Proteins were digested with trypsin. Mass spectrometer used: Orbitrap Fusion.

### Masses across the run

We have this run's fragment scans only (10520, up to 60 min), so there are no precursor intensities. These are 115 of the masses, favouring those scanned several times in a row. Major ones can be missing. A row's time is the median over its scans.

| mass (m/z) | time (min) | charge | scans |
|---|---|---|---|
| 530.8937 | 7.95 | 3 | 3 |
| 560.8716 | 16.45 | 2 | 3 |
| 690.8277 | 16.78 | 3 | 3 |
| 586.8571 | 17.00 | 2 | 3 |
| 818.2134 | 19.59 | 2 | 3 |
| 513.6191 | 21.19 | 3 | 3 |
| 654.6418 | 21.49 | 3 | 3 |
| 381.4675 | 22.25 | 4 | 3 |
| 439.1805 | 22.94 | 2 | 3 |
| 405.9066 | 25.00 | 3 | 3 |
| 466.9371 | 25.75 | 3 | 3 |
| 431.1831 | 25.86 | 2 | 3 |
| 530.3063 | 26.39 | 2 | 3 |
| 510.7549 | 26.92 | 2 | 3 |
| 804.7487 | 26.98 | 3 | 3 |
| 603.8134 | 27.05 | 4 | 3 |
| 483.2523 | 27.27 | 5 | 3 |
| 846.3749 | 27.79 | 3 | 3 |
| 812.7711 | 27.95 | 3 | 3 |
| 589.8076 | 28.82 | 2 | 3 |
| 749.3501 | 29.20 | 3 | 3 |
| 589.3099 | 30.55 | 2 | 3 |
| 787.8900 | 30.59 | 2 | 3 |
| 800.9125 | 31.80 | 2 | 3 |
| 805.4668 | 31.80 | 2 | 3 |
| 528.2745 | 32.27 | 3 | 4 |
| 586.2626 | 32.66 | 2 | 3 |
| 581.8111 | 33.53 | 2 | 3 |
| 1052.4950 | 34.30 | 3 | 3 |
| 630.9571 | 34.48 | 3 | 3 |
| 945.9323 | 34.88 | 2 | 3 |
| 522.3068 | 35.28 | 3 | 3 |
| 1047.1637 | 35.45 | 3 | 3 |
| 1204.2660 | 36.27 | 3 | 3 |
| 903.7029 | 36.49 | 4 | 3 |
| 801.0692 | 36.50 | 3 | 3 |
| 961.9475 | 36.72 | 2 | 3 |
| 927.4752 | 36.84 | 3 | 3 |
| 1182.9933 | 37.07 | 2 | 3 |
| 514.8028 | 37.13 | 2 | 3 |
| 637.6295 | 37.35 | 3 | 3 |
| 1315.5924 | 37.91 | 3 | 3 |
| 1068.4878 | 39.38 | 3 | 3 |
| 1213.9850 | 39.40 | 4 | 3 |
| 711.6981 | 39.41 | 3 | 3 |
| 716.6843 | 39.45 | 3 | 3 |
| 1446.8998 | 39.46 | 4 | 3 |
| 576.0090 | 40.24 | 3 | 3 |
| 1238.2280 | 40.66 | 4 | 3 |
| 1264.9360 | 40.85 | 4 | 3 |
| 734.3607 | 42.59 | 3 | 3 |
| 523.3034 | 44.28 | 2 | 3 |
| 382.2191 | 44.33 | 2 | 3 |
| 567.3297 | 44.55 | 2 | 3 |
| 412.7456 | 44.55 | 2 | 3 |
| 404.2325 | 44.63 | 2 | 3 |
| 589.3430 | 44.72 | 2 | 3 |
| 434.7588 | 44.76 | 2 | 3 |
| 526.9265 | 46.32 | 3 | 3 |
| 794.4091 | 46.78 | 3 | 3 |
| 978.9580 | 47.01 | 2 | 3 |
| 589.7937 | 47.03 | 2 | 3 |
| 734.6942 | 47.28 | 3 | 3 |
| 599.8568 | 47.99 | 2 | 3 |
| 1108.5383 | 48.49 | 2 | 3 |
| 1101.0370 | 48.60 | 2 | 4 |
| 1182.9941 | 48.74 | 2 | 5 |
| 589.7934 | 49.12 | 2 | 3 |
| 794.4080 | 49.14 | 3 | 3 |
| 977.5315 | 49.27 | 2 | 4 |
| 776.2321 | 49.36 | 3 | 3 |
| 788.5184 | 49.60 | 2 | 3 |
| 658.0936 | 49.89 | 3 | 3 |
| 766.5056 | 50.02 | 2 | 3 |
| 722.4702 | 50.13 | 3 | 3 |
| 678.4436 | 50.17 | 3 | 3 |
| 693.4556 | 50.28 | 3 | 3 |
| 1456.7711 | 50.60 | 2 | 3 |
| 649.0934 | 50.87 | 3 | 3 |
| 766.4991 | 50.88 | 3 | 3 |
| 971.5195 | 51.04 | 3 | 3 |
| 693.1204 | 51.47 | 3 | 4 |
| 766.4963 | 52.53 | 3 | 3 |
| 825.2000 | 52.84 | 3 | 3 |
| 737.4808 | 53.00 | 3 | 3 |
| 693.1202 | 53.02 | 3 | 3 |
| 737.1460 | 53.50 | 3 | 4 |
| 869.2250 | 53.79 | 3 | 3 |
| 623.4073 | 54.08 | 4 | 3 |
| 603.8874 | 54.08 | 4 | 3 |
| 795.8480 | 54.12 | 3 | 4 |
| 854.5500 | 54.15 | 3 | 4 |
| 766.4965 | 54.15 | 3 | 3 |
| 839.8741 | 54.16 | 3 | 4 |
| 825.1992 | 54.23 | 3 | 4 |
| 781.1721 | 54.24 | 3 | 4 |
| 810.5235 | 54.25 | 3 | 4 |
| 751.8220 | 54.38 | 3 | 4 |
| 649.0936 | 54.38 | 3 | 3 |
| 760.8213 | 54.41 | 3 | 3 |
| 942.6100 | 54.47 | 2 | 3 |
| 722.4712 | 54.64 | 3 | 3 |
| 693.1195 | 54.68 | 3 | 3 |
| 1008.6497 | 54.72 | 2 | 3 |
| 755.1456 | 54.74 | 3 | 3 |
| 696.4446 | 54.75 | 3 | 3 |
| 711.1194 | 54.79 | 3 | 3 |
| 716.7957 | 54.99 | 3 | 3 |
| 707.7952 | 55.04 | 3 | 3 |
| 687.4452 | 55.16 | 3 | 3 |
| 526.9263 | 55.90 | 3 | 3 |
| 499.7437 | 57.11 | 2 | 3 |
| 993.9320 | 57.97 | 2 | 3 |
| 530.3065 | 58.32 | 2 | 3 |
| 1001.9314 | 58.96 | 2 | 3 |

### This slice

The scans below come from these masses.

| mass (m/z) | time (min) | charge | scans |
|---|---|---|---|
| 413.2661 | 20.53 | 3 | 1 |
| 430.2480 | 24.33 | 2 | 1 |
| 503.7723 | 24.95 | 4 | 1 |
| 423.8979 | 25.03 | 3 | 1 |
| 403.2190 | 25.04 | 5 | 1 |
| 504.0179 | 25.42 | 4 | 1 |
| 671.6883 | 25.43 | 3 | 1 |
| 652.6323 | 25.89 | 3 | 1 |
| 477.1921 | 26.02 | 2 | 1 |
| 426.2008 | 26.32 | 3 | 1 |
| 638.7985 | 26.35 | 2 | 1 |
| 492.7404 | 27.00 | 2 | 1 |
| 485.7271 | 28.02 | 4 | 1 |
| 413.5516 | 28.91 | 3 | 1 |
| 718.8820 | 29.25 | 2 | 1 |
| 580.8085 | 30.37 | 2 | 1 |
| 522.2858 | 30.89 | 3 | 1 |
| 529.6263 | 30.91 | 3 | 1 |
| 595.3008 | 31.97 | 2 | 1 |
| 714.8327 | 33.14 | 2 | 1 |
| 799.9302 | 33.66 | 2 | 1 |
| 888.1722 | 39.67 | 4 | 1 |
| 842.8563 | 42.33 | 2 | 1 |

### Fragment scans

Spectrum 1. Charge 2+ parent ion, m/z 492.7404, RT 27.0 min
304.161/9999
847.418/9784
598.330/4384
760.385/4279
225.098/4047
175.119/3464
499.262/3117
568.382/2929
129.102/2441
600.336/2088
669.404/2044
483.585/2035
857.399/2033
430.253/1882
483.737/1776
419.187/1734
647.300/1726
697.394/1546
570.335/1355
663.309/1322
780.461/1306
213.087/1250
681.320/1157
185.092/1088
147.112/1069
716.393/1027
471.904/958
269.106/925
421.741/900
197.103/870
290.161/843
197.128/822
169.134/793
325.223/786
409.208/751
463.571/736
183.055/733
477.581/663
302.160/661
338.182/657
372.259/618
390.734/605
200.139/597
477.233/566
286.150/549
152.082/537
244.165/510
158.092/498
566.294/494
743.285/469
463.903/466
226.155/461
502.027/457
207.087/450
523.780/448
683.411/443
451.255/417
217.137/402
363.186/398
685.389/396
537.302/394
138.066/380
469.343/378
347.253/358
Rank 1: HSLLDDER - 0.99
Peaks accounted for: y1-NH3 = 158.092 | y1 = 175.119 | a2 = 197.103 | b2-H2O = 207.087 | b2 = 225.098 | y2-H2O = 286.150 | y2 = 304.161 | b3 = 338.182 | y3 = 419.187 | precursor-H2O 2+ = 483.737 | b5 = 566.294 | y5 = 647.300 | b6-H2O = 663.309 | b6 = 681.320 | y6 = 760.385 | y7 = 847.418

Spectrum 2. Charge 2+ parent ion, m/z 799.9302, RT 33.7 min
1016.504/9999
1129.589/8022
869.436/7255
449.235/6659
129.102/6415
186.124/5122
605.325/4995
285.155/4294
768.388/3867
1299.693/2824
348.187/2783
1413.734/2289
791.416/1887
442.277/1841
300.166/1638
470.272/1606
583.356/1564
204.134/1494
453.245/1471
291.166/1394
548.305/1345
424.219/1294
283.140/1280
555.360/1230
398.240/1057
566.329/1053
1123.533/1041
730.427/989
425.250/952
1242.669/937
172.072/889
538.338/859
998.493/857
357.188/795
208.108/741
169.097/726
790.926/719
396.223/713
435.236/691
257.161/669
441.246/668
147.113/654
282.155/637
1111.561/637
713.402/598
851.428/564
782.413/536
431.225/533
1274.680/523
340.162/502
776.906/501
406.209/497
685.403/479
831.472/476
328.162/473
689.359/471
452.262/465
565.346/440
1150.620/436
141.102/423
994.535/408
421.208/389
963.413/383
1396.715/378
Rank 1: GKNGLLFTYGVTGSGK - 0.99
Peaks accounted for: y1-H2O = 129.102 | y1 = 147.113 | b2-NH3 = 169.097 | internal NG = 172.072 | b2 = 186.124 | y2 = 204.134 | b3-H2O = 282.155 | b3-NH3 = 283.140 | internal NGL = 285.155 | y3 = 291.166 | b3 = 300.166 | b4-NH3 = 340.162 | y4 = 348.187 | b4 = 357.188 | internal NGLL = 398.240 | internal TYGV = 421.208 | y5-H2O = 431.225 | a5 = 442.277 | y5 = 449.235 | b5-H2O = 452.262 | b5-NH3 = 453.245 | b5 = 470.272 | y6 = 548.305 | a6 = 555.360 | b6-H2O = 565.346 | b6-NH3 = 566.329 | b6 = 583.356 | y7 = 605.325 | b14-H2O 2+ = 689.359 | b7-NH3 = 713.402 | b7 = 730.427 | y8 = 768.388 | precursor-H2O 2+ = 790.926 | precursor-NH3 2+ = 791.416 | b8 = 831.472 | y9-H2O = 851.428 | y9 = 869.436 | b9 = 994.535 | y10-H2O = 998.493 | y10 = 1016.504 | y11 = 1129.589 | b11 = 1150.620 | y12 = 1242.669 | y13 = 1299.693 | y14-NH3 = 1396.715 | y14 = 1413.734

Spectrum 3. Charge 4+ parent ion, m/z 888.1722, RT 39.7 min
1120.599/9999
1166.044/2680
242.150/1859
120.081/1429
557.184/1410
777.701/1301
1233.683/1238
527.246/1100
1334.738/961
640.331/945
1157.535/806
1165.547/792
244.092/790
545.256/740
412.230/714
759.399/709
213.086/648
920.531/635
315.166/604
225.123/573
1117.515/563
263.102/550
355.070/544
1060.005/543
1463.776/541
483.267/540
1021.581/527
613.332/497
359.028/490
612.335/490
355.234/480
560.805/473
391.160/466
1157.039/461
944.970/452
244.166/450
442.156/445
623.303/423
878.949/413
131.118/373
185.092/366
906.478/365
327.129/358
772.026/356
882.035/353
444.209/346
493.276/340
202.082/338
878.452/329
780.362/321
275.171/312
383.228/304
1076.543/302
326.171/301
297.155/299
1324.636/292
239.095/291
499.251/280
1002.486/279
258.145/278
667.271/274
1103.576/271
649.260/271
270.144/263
Rank 1: LQLQEFFDQAPDNDDPNFEHQTPNLLAHQK - 0.90
Peaks accounted for: immonium F = 120.081 | b2-NH3 = 225.123 | b2 = 242.150 | y2-NH3 = 258.145 | y2 = 275.171 | internal QAP = 297.155 | internal PDN = 327.129 | b3 = 355.234 | internal FDQ = 391.160 | y3 = 412.230 | internal PDND = 442.156 | y4 = 483.267 | internal QLQE = 499.251 | internal PDNDD = 557.184 | b5 = 612.335 | b6 = 759.399 | y15-H2O 2+ = 878.452 | y15-NH3 2+ = 878.949 | b7 = 906.478 | y8 = 920.531 | y16 2+ = 944.970 | y17 2+ = 1002.486 | y9 = 1021.581 | y20-NH3 2+ = 1157.039 | y20-NH3 2+ iso1 = 1157.535 | y20 2+ = 1165.547

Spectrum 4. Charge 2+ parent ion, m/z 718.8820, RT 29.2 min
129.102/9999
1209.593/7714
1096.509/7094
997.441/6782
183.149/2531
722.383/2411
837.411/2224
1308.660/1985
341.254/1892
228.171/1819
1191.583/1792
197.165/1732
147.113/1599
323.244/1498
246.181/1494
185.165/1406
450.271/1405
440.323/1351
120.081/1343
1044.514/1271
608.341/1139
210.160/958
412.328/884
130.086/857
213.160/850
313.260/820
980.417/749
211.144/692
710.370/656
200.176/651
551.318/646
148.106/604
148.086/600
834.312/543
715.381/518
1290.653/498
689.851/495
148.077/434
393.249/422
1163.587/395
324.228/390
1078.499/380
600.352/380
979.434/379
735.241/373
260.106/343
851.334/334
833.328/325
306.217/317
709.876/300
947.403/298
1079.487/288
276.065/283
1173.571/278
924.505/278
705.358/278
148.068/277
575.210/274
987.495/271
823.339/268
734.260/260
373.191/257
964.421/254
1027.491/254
Rank 1: KVIVC(+57.02)DNGTGFVK - 0.99
Peaks accounted for: immonium F = 120.081 | y1-H2O = 129.102 | y1-NH3 = 130.086 | y1 = 147.113 | internal VI-CO = 185.165 | a2 = 200.176 | b2-H2O = 210.160 | b2-NH3 = 211.144 | internal VI = 213.160 | b2 = 228.171 | y2 = 246.181 | internal VC(+57.02) = 260.106 | internal C(+57.02)D = 276.065 | a3 = 313.260 | b3-H2O = 323.244 | b3-NH3 = 324.228 | b3 = 341.254 | internal IVC(+57.02) = 373.191 | y3 = 393.249 | a4 = 412.328 | b4 = 440.323 | y4 = 450.271 | y5 = 551.318 | b5 = 600.352 | y6 = 608.341 | y7-NH3 = 705.358 | precursor-H2O 2+ = 709.876 | precursor-NH3 2+ = 710.370 | b6 = 715.381 | y7 = 722.383 | y8 = 837.411 | y9-H2O = 979.434 | y9-NH3 = 980.417 | b9 = 987.495 | y9 = 997.441 | b10-NH3 = 1027.491 | b10 = 1044.514 | y10-H2O = 1078.499 | y10-NH3 = 1079.487 | y10 = 1096.509 | a11 = 1163.587 | b11-H2O = 1173.571 | b11 = 1191.583 | y11 = 1209.593 | b12 = 1290.653 | y12 = 1308.660

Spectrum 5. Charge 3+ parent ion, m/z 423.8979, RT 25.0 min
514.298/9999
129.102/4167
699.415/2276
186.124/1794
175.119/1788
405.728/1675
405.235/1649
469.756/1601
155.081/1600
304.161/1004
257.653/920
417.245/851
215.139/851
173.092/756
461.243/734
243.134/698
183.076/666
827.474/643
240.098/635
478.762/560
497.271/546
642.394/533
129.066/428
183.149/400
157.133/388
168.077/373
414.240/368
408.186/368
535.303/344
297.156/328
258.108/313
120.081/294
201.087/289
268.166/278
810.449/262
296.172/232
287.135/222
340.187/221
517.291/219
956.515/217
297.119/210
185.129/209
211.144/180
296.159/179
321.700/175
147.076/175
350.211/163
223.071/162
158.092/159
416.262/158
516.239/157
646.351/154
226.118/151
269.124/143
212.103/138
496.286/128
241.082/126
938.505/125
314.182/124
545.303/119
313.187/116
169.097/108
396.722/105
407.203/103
Rank 1: EALEQGKPIER - 0.99
Peaks accounted for: internal AL-CO = 157.133 | y1-NH3 = 158.092 | a2 = 173.092 | y1 = 175.119 | b2-H2O = 183.076 | internal PI-CO = 183.149 | internal AL = 185.129 | internal GK = 186.124 | b2 = 201.087 | internal PI = 211.144 | internal LE-CO = 215.139 | internal EQ-H2O = 240.098 | internal LE = 243.134 | y4 2+ = 257.653 | internal EQ = 258.108 | y2-NH3 = 287.135 | b3-H2O = 296.159 | y2 = 304.161 | y5-NH3 2+ = 313.187 | internal QGK = 314.182 | y5 2+ = 321.700 | internal PIE = 340.187 | y6 2+ = 350.211 | y7-H2O 2+ = 405.235 | y7-NH3 2+ = 405.728 | y7 2+ = 414.240 | y3 = 417.245 | y8-H2O 2+ = 469.756 | y8 2+ = 478.762 | y4-H2O = 496.286 | y4-NH3 = 497.271 | y4 = 514.298 | y9 2+ = 535.303 | y5 = 642.394 | y6 = 699.415 | y7-NH3 = 810.449 | y7 = 827.474 | y8-H2O = 938.505 | y8 = 956.515

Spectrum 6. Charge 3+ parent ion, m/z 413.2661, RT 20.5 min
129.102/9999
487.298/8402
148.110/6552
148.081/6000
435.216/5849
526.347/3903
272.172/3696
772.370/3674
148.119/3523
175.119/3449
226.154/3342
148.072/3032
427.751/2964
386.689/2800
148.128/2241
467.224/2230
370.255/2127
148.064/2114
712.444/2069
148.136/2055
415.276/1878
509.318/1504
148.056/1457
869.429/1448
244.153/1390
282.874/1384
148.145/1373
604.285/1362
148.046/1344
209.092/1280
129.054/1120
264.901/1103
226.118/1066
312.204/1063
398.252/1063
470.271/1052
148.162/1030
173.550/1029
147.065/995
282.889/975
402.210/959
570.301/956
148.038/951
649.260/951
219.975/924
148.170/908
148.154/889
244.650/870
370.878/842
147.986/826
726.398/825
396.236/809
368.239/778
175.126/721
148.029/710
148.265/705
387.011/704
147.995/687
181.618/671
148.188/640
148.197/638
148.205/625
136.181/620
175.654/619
Rank 1: RAGLKPKPSKR - 0.75; else another sequence or form - 0.25
Peaks accounted for: y1 = 175.119 | y4 2+ = 244.153 | b6 2+ = 312.204 | a4 = 370.255 | b4 = 398.252 | y4-NH3 = 470.271 | y4 = 487.298 | b5-NH3 = 509.318 | b5 = 526.347 | y6 = 712.444

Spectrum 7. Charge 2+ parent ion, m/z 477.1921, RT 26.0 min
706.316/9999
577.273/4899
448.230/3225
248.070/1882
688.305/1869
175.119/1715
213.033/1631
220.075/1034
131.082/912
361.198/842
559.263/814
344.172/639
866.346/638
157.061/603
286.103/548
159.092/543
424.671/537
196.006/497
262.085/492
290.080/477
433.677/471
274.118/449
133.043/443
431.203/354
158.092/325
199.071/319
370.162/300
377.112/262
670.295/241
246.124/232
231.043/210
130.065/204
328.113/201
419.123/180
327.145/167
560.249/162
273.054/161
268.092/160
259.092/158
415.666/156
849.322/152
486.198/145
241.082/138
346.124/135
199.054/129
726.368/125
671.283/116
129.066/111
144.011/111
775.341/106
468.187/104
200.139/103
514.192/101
Rank 1: SC(+57.02)EESWR - 0.99
Peaks accounted for: immonium C(cam) = 133.043 | y1-NH3 = 158.092 | immonium W = 159.092 | y1 = 175.119 | a2 = 220.075 | internal EE-H2O = 241.082 | internal SW-CO = 246.124 | b2 = 248.070 | internal EE = 259.092 | internal C(+57.02)E-CO = 262.085 | internal SW = 274.118 | internal C(+57.02)E = 290.080 | internal EES-H2O = 328.113 | y2-NH3 = 344.172 | internal EES = 346.124 | y2 = 361.198 | b3 = 377.112 | internal C(+57.02)EE = 419.123 | y6-H2O 2+ = 424.671 | y3-NH3 = 431.203 | y6 2+ = 433.677 | y3 = 448.230 | precursor-H2O 2+ = 468.187 | y4-H2O = 559.263 | y4-NH3 = 560.249 | y4 = 577.273 | y5-H2O = 688.305 | y5 = 706.316 | y6-NH3 = 849.322 | y6 = 866.346

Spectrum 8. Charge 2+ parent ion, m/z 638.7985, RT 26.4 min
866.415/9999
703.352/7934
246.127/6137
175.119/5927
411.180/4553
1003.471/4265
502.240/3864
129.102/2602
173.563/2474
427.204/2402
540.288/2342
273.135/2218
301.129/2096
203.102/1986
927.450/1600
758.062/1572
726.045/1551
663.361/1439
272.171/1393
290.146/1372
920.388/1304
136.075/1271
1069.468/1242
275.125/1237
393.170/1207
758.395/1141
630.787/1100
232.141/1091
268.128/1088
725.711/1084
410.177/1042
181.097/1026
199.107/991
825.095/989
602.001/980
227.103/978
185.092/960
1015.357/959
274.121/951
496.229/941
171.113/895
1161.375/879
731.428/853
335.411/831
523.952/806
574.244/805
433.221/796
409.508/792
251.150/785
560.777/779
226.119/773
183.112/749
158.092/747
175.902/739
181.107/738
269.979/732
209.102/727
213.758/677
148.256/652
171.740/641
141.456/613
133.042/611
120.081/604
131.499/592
Rank 1: C(+57.02)LHYYIHDR - 0.99
Peaks accounted for: a1 = 133.042 | immonium Y = 136.075 | y1-NH3 = 158.092 | y1 = 175.119 | a2 = 246.127 | internal LH = 251.150 | internal HY-CO = 273.135 | b2 = 274.121 | y2 = 290.146 | internal HY = 301.129 | b3-H2O = 393.170 | y3-NH3 = 410.177 | b3 = 411.180 | y3 = 427.204 | y7 2+ = 502.240 | y4 = 540.288 | b4 = 574.244 | y5 = 703.352 | y6 = 866.415 | y7 = 1003.471

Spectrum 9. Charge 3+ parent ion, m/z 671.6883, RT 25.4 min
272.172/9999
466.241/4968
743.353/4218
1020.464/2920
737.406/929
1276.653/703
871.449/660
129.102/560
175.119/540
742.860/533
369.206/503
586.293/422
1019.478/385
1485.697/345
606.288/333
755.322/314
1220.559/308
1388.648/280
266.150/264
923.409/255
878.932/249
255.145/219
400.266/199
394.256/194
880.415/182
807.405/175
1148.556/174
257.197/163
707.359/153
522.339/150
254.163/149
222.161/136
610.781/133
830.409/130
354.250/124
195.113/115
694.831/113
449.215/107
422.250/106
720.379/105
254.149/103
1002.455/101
Rank 1: KKPPAPAGN(+0.98)GELDPPRDPR - 0.60; else another sequence or form - 0.40
Peaks accounted for: b2 2+ = 129.102 | y1 = 175.119 | internal PP = 195.113 | y2-H2O = 254.163 | y2-NH3 = 255.145 | b2 = 257.197 | internal PPA = 266.150 | y2 = 272.172 | b3 = 354.250 | y6 2+ = 369.206 | internal DPPR = 466.241 | b5 = 522.339 | y17 3+ = 586.293 | y6-NH3 = 720.379 | y6 = 737.406 | y16 2+ = 830.409 | b17 2+ = 871.449 | y17 2+ = 878.932 | b13 = 1276.653

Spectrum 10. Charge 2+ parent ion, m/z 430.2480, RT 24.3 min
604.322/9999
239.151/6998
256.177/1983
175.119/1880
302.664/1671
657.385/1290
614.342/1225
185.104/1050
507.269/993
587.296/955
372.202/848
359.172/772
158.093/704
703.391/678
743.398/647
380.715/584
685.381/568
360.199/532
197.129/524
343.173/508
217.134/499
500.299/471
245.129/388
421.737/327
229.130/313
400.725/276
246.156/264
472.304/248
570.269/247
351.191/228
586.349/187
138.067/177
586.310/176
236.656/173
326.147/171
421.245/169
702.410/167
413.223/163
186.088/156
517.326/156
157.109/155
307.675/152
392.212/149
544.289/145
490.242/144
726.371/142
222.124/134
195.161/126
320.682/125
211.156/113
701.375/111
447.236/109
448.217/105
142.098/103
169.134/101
Rank 1: VRPFNAR - 0.99
Peaks accounted for: y1-H2O = 157.109 | y1-NH3 = 158.093 | y1 = 175.119 | internal NA = 186.088 | internal PF-CO = 217.134 | y2-NH3 = 229.130 | b2-NH3 = 239.151 | internal PF = 245.129 | y2 = 246.156 | b2 = 256.177 | y5 2+ = 302.664 | b5 2+ = 307.675 | y3-NH3 = 343.173 | internal PFN = 359.172 | y3 = 360.199 | y6-NH3 2+ = 372.202 | y6 2+ = 380.715 | precursor-H2O 2+ = 421.245 | precursor-NH3 2+ = 421.737 | a4 = 472.304 | y4-NH3 = 490.242 | b4 = 500.299 | y4 = 507.269 | a5 = 586.349 | y5-NH3 = 587.296 | y5 = 604.322 | b5 = 614.342 | a6 = 657.385 | b6 = 685.381 | y6-NH3 = 743.398

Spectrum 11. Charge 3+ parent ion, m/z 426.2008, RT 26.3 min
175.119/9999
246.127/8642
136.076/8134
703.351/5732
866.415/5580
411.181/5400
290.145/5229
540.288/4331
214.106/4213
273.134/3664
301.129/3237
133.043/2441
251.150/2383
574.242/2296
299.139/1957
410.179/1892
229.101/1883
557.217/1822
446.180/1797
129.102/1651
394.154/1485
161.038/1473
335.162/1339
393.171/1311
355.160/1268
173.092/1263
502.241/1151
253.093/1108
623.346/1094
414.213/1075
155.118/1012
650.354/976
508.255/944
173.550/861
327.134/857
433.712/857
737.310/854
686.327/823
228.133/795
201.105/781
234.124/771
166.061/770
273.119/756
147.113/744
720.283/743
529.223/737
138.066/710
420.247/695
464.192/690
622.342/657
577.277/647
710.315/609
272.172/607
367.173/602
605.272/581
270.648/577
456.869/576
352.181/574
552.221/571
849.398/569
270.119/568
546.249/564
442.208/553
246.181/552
The same neutral mass as scan 8, at another charge and at about the same time. The peaks in common include that scan's b3, b4, y1, y2, y4, y5, y6 and y7 2+.
Rank 1: C(+57.02)LHYYIHDR - 0.99
Peaks accounted for: a1 = 133.043 | immonium Y = 136.076 | y1 = 175.119 | y3 2+ = 214.106 | a2 = 246.127 | internal LH = 251.150 | internal HD = 253.093 | y4 2+ = 270.648 | y2-NH3 = 273.119 | internal HY-CO = 273.134 | y2 = 290.145 | internal YY-CO = 299.139 | internal HY = 301.129 | internal YY = 327.134 | y7 3+ = 335.162 | y5 2+ = 352.181 | b3-H2O = 393.171 | y3-NH3 = 410.179 | b3 = 411.181 | internal LHY = 414.213 | y6 2+ = 433.712 | internal HYY = 464.192 | y7 2+ = 502.241 | y4 = 540.288 | a4 = 546.249 | b4 = 574.242 | internal LHYY = 577.277 | y5-NH3 = 686.327 | y5 = 703.351 | b5 = 737.310 | y6 = 866.415

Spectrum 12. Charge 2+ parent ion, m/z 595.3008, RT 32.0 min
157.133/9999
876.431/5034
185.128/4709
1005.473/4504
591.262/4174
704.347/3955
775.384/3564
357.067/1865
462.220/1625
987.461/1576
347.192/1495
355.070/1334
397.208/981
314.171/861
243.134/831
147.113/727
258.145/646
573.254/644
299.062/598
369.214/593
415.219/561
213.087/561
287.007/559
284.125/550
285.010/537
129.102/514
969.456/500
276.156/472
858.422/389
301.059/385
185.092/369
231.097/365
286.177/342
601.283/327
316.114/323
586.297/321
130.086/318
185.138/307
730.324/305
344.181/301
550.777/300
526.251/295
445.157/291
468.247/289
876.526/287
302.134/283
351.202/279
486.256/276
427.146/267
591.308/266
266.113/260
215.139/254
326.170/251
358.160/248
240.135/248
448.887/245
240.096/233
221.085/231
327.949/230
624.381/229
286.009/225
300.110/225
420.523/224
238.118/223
Rank 1: ALETAIEDAEK - 0.99
Peaks accounted for: y1-H2O = 129.102 | y1-NH3 = 130.086 | y1 = 147.113 | a2 = 157.133 | b2 = 185.128 | internal ET-H2O = 213.087 | internal LE-CO = 215.139 | internal ET = 231.097 | internal LE = 243.134 | y2-H2O = 258.145 | y2 = 276.156 | internal ETA-H2O = 284.125 | a3 = 286.177 | internal ETA = 302.134 | b3 = 314.171 | internal EDA = 316.114 | internal LET-H2O = 326.170 | internal LET = 344.181 | y3 = 347.192 | internal IED = 358.160 | b4-H2O = 397.208 | b4 = 415.219 | internal EDAE = 445.157 | y4 = 462.220 | b5-H2O = 468.247 | b5 = 486.256 | y10-H2O 2+ = 550.777 | y5-H2O = 573.254 | precursor-H2O 2+ = 586.297 | y5 = 591.262 | y6 = 704.347 | y7 = 775.384 | y8-H2O = 858.422 | y8 = 876.431 | y9-H2O = 987.461 | y9 = 1005.473

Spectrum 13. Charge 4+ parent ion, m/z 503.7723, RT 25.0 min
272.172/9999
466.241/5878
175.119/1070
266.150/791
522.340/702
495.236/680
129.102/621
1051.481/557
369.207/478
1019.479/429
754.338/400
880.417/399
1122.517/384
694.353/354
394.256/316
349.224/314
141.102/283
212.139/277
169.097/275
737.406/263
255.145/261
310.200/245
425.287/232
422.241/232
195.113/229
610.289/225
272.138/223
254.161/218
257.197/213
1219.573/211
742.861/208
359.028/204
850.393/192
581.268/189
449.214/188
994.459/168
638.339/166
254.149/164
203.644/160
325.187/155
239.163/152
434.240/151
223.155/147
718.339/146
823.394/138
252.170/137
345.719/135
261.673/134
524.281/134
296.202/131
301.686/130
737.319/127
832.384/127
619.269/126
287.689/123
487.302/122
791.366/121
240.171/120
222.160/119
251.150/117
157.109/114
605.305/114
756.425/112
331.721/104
Rank 1: KKPPAPAGNGELDPPRDPR - 0.90
Peaks accounted for: b2 2+ = 129.102 | internal PA-CO = 141.102 | y1-H2O = 157.109 | internal PA = 169.097 | y1 = 175.119 | internal PP = 195.113 | b2-NH3 = 240.171 | y2-H2O = 254.161 | y2-NH3 = 255.145 | b2 = 257.197 | b5 2+ = 261.673 | internal PPA = 266.150 | y2 = 272.172 | b6-NH3 2+ = 301.686 | b6 2+ = 310.200 | b7 2+ = 345.719 | y6 2+ = 369.207 | b9-H2O 2+ = 422.241 | internal PPAPA = 434.240 | internal DPPR = 466.241 | b5 = 522.340 | b11 2+ = 524.281 | b13 2+ = 638.339 | y6 = 737.406

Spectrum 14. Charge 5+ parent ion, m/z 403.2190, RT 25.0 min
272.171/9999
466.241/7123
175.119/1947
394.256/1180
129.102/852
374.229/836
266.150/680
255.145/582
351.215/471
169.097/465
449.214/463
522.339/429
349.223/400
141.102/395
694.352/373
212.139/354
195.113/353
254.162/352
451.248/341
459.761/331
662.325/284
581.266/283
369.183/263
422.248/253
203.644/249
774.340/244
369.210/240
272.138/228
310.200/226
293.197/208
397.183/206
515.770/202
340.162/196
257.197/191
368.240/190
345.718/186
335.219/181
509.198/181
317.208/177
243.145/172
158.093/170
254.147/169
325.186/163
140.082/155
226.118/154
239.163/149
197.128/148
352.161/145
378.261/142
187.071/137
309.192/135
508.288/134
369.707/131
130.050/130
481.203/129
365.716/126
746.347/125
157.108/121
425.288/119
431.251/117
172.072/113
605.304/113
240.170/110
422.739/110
The same neutral mass as scan 13, in a different charge state and at about the same time. The peaks in common include scan 13's b2, b2 2+, b5, b6 2+, b7 2+, y1, y2 and y6 2+.
Rank 1: KKPPAPAGNGELDPPRDPR - 0.99
Peaks accounted for: b2 2+ = 129.102 | internal PA-CO = 141.102 | y1-H2O = 157.108 | y1-NH3 = 158.093 | internal PA = 169.097 | internal GN = 172.072 | y1 = 175.119 | internal GE = 187.071 | internal PP = 195.113 | internal PAG = 226.118 | b2-NH3 = 240.170 | y2-H2O = 254.162 | y2-NH3 = 255.145 | b2 = 257.197 | internal PPA = 266.150 | internal RD = 272.138 | y2 = 272.171 | b6 2+ = 310.200 | internal PAGN = 340.162 | b7 2+ = 345.718 | internal PPR = 351.215 | b8-NH3 2+ = 365.716 | y6 2+ = 369.210 | b8 2+ = 374.229 | internal PAGNG = 397.183 | b9-H2O 2+ = 422.248 | b9-NH3 2+ = 422.739 | b9 2+ = 431.251 | b10-NH3 2+ = 451.248 | b10 2+ = 459.761 | internal DPPR = 466.241 | b11-NH3 2+ = 515.770 | b5 = 522.339

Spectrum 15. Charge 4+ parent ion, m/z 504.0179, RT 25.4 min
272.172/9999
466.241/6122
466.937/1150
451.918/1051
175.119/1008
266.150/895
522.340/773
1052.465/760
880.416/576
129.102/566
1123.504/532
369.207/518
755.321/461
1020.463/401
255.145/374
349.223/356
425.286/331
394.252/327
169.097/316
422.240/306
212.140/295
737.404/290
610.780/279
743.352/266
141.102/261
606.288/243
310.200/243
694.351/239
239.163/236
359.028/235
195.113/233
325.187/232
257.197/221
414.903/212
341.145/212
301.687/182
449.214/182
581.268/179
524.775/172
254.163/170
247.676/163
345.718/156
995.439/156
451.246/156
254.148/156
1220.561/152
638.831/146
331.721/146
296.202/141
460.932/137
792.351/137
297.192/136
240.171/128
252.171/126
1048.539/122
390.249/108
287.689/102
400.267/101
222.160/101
Compared with scan 13, this peptide measures about 0.98 Da heavier. Shared peaks include that scan's b2 2+, b5, b6 2+, b7 2+, y1, y2, y6 and y6 2+. Shifted by that mass, divided by the ion's charge: that scan's b11 2+ to 524.775, b13 2+ to 638.831.
Rank 1: KKPPAPAGN(+0.98)GELDPPRDPR - 0.80; else another sequence or form - 0.20
Peaks accounted for: b2 2+ = 129.102 | internal PA-CO = 141.102 | internal PA = 169.097 | y1 = 175.119 | internal PP = 195.113 | b2-NH3 = 240.171 | y2-H2O = 254.163 | y2-NH3 = 255.145 | b2 = 257.197 | internal PPA = 266.150 | y2 = 272.172 | b6-NH3 2+ = 301.687 | b6 2+ = 310.200 | internal PAGN(+0.98) = 341.145 | b7 2+ = 345.718 | y6 2+ = 369.207 | b10-H2O 2+ = 451.246 | internal DPPR = 466.241 | b5 = 522.340 | b11 2+ = 524.775 | b13 2+ = 638.831 | y6 = 737.404 | b11 = 1048.539

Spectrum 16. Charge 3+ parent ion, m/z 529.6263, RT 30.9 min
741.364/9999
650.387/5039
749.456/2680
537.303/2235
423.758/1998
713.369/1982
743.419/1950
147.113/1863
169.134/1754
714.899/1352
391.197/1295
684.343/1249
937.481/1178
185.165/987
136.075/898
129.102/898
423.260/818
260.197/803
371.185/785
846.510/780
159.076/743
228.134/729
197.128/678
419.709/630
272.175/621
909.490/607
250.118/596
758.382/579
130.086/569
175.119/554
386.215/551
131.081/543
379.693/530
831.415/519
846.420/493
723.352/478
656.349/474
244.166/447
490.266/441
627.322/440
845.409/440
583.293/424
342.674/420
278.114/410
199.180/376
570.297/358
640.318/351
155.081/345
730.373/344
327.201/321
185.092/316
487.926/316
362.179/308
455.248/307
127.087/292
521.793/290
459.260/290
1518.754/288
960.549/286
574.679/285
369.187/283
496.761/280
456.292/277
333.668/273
Rank 1: TGARPSGGGPVINYLK - 0.99
Peaks accounted for: internal GP-CO = 127.087 | y1-H2O = 129.102 | y1-NH3 = 130.086 | a2 = 131.081 | immonium Y = 136.075 | y1 = 147.113 | internal GP = 155.081 | b2 = 159.076 | internal PV-CO = 169.134 | internal PS = 185.092 | internal PV = 197.128 | internal IN = 228.134 | internal NY-CO = 250.118 | y2 = 260.197 | internal NY = 278.114 | internal VIN = 327.201 | b8-H2O 2+ = 333.668 | b8 2+ = 342.674 | b9-H2O 2+ = 362.179 | b4-NH3 = 369.187 | b9 2+ = 371.185 | b4 = 386.215 | internal INY = 391.197 | b10 2+ = 419.709 | y3 = 423.260 | y7 2+ = 423.758 | internal VINY = 490.266 | y4 = 537.303 | b6 = 570.297 | b7 = 627.322 | y5 = 650.387 | a8 = 656.349 | b8 = 684.343 | a9 = 713.369 | y14 2+ = 714.899 | b9-H2O = 723.352 | b9 = 741.364 | y6 = 749.456 | y7 = 846.510 | a11 = 909.490 | b11 = 937.481 | y9 = 960.549

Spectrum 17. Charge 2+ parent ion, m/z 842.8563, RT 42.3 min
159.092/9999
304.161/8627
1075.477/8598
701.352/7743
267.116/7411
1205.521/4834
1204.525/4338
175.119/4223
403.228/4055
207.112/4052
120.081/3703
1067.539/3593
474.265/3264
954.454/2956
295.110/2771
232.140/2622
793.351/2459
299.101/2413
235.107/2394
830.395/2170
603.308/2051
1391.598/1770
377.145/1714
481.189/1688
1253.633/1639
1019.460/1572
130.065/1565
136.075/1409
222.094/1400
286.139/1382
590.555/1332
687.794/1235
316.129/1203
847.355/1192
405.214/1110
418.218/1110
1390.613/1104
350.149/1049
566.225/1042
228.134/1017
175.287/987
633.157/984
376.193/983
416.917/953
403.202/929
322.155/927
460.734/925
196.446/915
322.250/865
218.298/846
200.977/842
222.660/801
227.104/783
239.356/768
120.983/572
Rank 1: MYWEGGMEPWWGR - 0.99
Peaks accounted for: immonium Y = 136.075 | immonium W = 159.092 | y1 = 175.119 | internal EP = 227.104 | y2 = 232.140 | a2 = 267.116 | b2 = 295.110 | internal WE = 316.129 | internal YW-CO = 322.155 | internal YW = 350.149 | y3 = 418.218 | b3 = 481.189 | y5 = 701.352 | y6 = 830.395 | y9 = 1075.477 | y10 = 1204.525 | y10 iso1 = 1205.521 | y11 = 1390.613

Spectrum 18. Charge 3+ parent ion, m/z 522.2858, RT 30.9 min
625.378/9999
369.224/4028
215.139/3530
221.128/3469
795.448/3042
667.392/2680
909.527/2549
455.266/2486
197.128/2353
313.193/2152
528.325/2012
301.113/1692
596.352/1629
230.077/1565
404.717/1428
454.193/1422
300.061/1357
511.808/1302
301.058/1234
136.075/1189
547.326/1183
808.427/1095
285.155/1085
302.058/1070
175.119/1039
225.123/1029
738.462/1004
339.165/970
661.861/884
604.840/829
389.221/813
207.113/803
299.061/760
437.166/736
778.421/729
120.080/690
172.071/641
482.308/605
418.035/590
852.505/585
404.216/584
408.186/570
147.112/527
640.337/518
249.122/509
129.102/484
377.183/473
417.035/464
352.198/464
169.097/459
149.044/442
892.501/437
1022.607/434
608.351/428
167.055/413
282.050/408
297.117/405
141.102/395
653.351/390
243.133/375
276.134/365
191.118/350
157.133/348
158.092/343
Rank 1: ELNDALGNLPPQKR - 0.99
Peaks accounted for: y1-NH3 = 158.092 | internal GN = 172.071 | y1 = 175.119 | a2 = 215.139 | b2-H2O = 225.123 | internal ND = 230.077 | b2 = 243.133 | internal LGN = 285.155 | internal NDA = 301.113 | y5 2+ = 313.193 | b3-H2O = 339.165 | b4-H2O = 454.193 | y8 2+ = 455.266 | y9 2+ = 511.808 | y4 = 528.325 | y10 2+ = 547.326 | y11 2+ = 604.840 | y5-NH3 = 608.351 | y5 = 625.378 | y12-NH3 2+ = 653.351 | y12 2+ = 661.861 | y6 = 738.462 | y7 = 852.505 | y8-NH3 = 892.501 | y8 = 909.527 | y9 = 1022.607

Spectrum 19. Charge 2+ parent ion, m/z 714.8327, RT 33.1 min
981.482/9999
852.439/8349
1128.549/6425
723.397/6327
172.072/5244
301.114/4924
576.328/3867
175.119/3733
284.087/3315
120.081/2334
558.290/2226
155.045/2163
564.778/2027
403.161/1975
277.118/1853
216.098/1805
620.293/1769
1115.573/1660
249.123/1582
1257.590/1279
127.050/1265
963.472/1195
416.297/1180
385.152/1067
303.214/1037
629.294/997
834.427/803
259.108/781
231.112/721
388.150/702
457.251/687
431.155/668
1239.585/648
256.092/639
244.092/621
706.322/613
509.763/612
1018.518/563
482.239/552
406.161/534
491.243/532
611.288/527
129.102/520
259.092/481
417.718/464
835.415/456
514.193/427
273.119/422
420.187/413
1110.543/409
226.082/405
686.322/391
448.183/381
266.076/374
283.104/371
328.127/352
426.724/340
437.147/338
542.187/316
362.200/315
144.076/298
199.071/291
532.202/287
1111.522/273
Rank 1: GNEFEEFC(+57.02)LKR - 0.99
Peaks accounted for: immonium F = 120.081 | a2 = 144.076 | b2-NH3 = 155.045 | b2 = 172.072 | y1 = 175.119 | internal NE-CO = 216.098 | internal NE-H2O = 226.082 | internal NE = 244.092 | internal EF-CO = 249.123 | internal EE = 259.092 | internal EF-H2O = 259.108 | a3 = 273.119 | internal EF = 277.118 | b3-H2O = 283.104 | b3-NH3 = 284.087 | b3 = 301.114 | y2 = 303.214 | y5 2+ = 362.200 | internal EFE-H2O = 388.150 | internal EFE = 406.161 | y3 = 416.297 | y6-H2O 2+ = 417.718 | a4 = 420.187 | y6 2+ = 426.724 | b4-NH3 = 431.155 | internal EFC(+57.02) = 437.147 | b4 = 448.183 | y7-H2O 2+ = 482.239 | y7 2+ = 491.243 | y8 2+ = 564.778 | y4 = 576.328 | y9-H2O 2+ = 620.293 | y9 2+ = 629.294 | y10 2+ = 686.322 | precursor-NH3 2+ = 706.322 | y5 = 723.397 | y6-H2O = 834.427 | y6-NH3 = 835.415 | y6 = 852.439 | y7-H2O = 963.472 | y7 = 981.482 | y8-H2O = 1110.543 | y8-NH3 = 1111.522 | y8 = 1128.549 | y9-H2O = 1239.585 | y9 = 1257.590

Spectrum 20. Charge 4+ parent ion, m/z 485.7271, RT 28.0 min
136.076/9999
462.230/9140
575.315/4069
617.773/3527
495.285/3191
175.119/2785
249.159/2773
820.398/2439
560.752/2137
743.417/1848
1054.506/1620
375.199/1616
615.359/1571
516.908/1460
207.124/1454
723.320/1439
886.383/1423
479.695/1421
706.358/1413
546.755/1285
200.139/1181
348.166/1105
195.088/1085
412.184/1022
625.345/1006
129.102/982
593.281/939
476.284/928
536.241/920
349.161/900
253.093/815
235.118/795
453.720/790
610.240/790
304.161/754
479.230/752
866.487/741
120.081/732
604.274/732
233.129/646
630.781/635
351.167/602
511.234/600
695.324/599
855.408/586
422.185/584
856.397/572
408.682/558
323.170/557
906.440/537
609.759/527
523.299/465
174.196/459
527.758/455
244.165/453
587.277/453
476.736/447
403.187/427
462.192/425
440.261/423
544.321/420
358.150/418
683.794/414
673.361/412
Rank 1: FIDH(+15.99)GHYPHNMLSAER - 0.35; else FIDHGH(+15.99)YPHNMLSAER - 0.35; else another sequence or form - 0.30
Too few site-determining ions to place the modification firmly.
Fragments explained for the first candidate: immonium F = 120.081 | immonium Y = 136.076 | y1 = 175.119 | internal GH = 195.088 | internal PH-CO = 207.124 | internal PH = 235.118 | y2 = 304.161 | internal PHN = 349.161 | internal GHY = 358.150 | y3 = 375.199 | b10 3+ = 412.184 | y4 = 462.230 | y8 2+ = 479.230 | b4-H2O = 511.234 | y9 2+ = 527.758 | b9 2+ = 560.752 | y5 = 575.315 | b10 2+ = 617.773 | a6 = 695.324 | y6 = 706.358 | b6 = 723.320 | y7 = 820.398 | b7 = 886.383 | y9 = 1054.506

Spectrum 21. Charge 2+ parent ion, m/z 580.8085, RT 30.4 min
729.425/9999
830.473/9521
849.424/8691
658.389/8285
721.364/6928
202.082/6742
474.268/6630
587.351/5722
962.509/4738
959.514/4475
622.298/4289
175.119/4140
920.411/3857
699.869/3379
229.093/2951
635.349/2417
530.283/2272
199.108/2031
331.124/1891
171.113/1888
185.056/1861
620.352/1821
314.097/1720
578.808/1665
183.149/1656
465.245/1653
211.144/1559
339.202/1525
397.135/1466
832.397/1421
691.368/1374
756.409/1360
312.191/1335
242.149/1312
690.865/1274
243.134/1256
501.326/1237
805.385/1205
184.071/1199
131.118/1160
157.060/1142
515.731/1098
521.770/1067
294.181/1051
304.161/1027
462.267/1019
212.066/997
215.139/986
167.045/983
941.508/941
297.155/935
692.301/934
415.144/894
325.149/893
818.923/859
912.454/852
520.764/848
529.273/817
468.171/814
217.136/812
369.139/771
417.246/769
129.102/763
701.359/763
Rank 1: TPLQVC(+57.02)TSVR - 0.99
Peaks accounted for: a2 = 171.113 | y1 = 175.119 | b2 = 199.108 | b3-H2O = 294.181 | b3 = 312.191 | internal PLQ = 339.202 | y4 = 462.267 | y9-NH3 2+ = 521.770 | y9 2+ = 530.283 | y5 = 622.298 | y6 = 721.364 | y7-NH3 = 832.397 | y7 = 849.424 | y8 = 962.509

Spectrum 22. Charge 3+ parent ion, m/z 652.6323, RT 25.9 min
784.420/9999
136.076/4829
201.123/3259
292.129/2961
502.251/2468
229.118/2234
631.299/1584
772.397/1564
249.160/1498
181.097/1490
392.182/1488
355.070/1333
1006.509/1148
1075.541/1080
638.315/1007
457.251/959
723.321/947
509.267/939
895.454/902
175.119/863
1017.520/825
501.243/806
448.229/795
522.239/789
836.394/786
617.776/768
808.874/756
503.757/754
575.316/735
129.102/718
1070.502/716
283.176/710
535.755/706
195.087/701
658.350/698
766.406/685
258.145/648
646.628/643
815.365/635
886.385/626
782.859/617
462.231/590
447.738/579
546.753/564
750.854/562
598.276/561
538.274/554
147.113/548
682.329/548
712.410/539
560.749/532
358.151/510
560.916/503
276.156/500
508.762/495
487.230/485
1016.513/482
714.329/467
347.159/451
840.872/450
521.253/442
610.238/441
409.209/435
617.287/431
Rank 1: no confident match

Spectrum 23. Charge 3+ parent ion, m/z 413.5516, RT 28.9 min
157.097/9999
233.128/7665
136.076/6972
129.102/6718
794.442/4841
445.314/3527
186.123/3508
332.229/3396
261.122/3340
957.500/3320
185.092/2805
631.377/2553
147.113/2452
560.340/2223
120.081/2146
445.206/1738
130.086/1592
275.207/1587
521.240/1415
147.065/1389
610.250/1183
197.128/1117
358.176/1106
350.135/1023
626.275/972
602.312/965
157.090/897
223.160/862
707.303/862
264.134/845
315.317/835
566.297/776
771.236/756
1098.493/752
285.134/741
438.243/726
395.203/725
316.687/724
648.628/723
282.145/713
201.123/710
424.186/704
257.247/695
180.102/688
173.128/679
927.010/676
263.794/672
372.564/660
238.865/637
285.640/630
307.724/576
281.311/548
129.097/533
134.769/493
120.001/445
Rank 1: SPPYYADLGKK - 0.99
Peaks accounted for: y1-H2O = 129.102 | y1-NH3 = 130.086 | immonium Y = 136.076 | y1 = 147.113 | a2 = 157.097 | b2 = 185.092 | internal GK = 186.123 | y4 2+ = 223.160 | internal PY-CO = 233.128 | internal PY = 261.122 | b3-H2O = 264.134 | y2 = 275.207 | b3 = 282.145 | y3 = 332.229 | internal YAD = 350.135 | internal PPY = 358.176 | internal PYY = 424.186 | b4 = 445.206 | y4 = 445.314 | internal PPYY = 521.240 | y5 = 560.340 | internal PYYAD = 610.250 | y6 = 631.377 | internal PPYYAD = 707.303 | y7 = 794.442 | y8 = 957.500

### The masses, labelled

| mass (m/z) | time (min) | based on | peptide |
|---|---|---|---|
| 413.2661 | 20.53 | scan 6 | RAGLKPKPSKR (uncertain) |
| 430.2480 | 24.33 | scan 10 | VRPFNAR |
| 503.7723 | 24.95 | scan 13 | KKPPAPAGNGELDPPRDPR |
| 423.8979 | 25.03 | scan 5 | EALEQGKPIER |
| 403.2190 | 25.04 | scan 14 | KKPPAPAGNGELDPPRDPR |
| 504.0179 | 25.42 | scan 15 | KKPPAPAGN(+0.98)GELDPPRDPR (uncertain) |
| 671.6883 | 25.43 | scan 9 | KKPPAPAGN(+0.98)GELDPPRDPR (uncertain) |
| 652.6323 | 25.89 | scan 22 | unknown |
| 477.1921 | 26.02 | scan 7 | SC(+57.02)EESWR |
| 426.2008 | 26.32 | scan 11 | C(+57.02)LHYYIHDR |
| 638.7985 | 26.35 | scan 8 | C(+57.02)LHYYIHDR |
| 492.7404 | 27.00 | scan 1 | HSLLDDER |
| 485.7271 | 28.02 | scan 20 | FIDH(+15.99)GHYPHNMLSAER (only a guess) |
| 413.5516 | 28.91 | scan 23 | SPPYYADLGKK |
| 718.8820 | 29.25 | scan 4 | KVIVC(+57.02)DNGTGFVK |
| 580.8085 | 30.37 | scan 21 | TPLQVC(+57.02)TSVR |
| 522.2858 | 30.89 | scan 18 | ELNDALGNLPPQKR |
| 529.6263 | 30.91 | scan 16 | TGARPSGGGPVINYLK |
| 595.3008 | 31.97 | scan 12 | ALETAIEDAEK |
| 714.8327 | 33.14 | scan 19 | GNEFEEFC(+57.02)LKR |
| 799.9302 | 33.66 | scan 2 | GKNGLLFTYGVTGSGK |
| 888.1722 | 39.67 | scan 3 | LQLQEFFDQAPDNDDPNFEHQTPNLLAHQK |
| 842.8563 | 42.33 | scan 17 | MYWEGGMEPWWGR |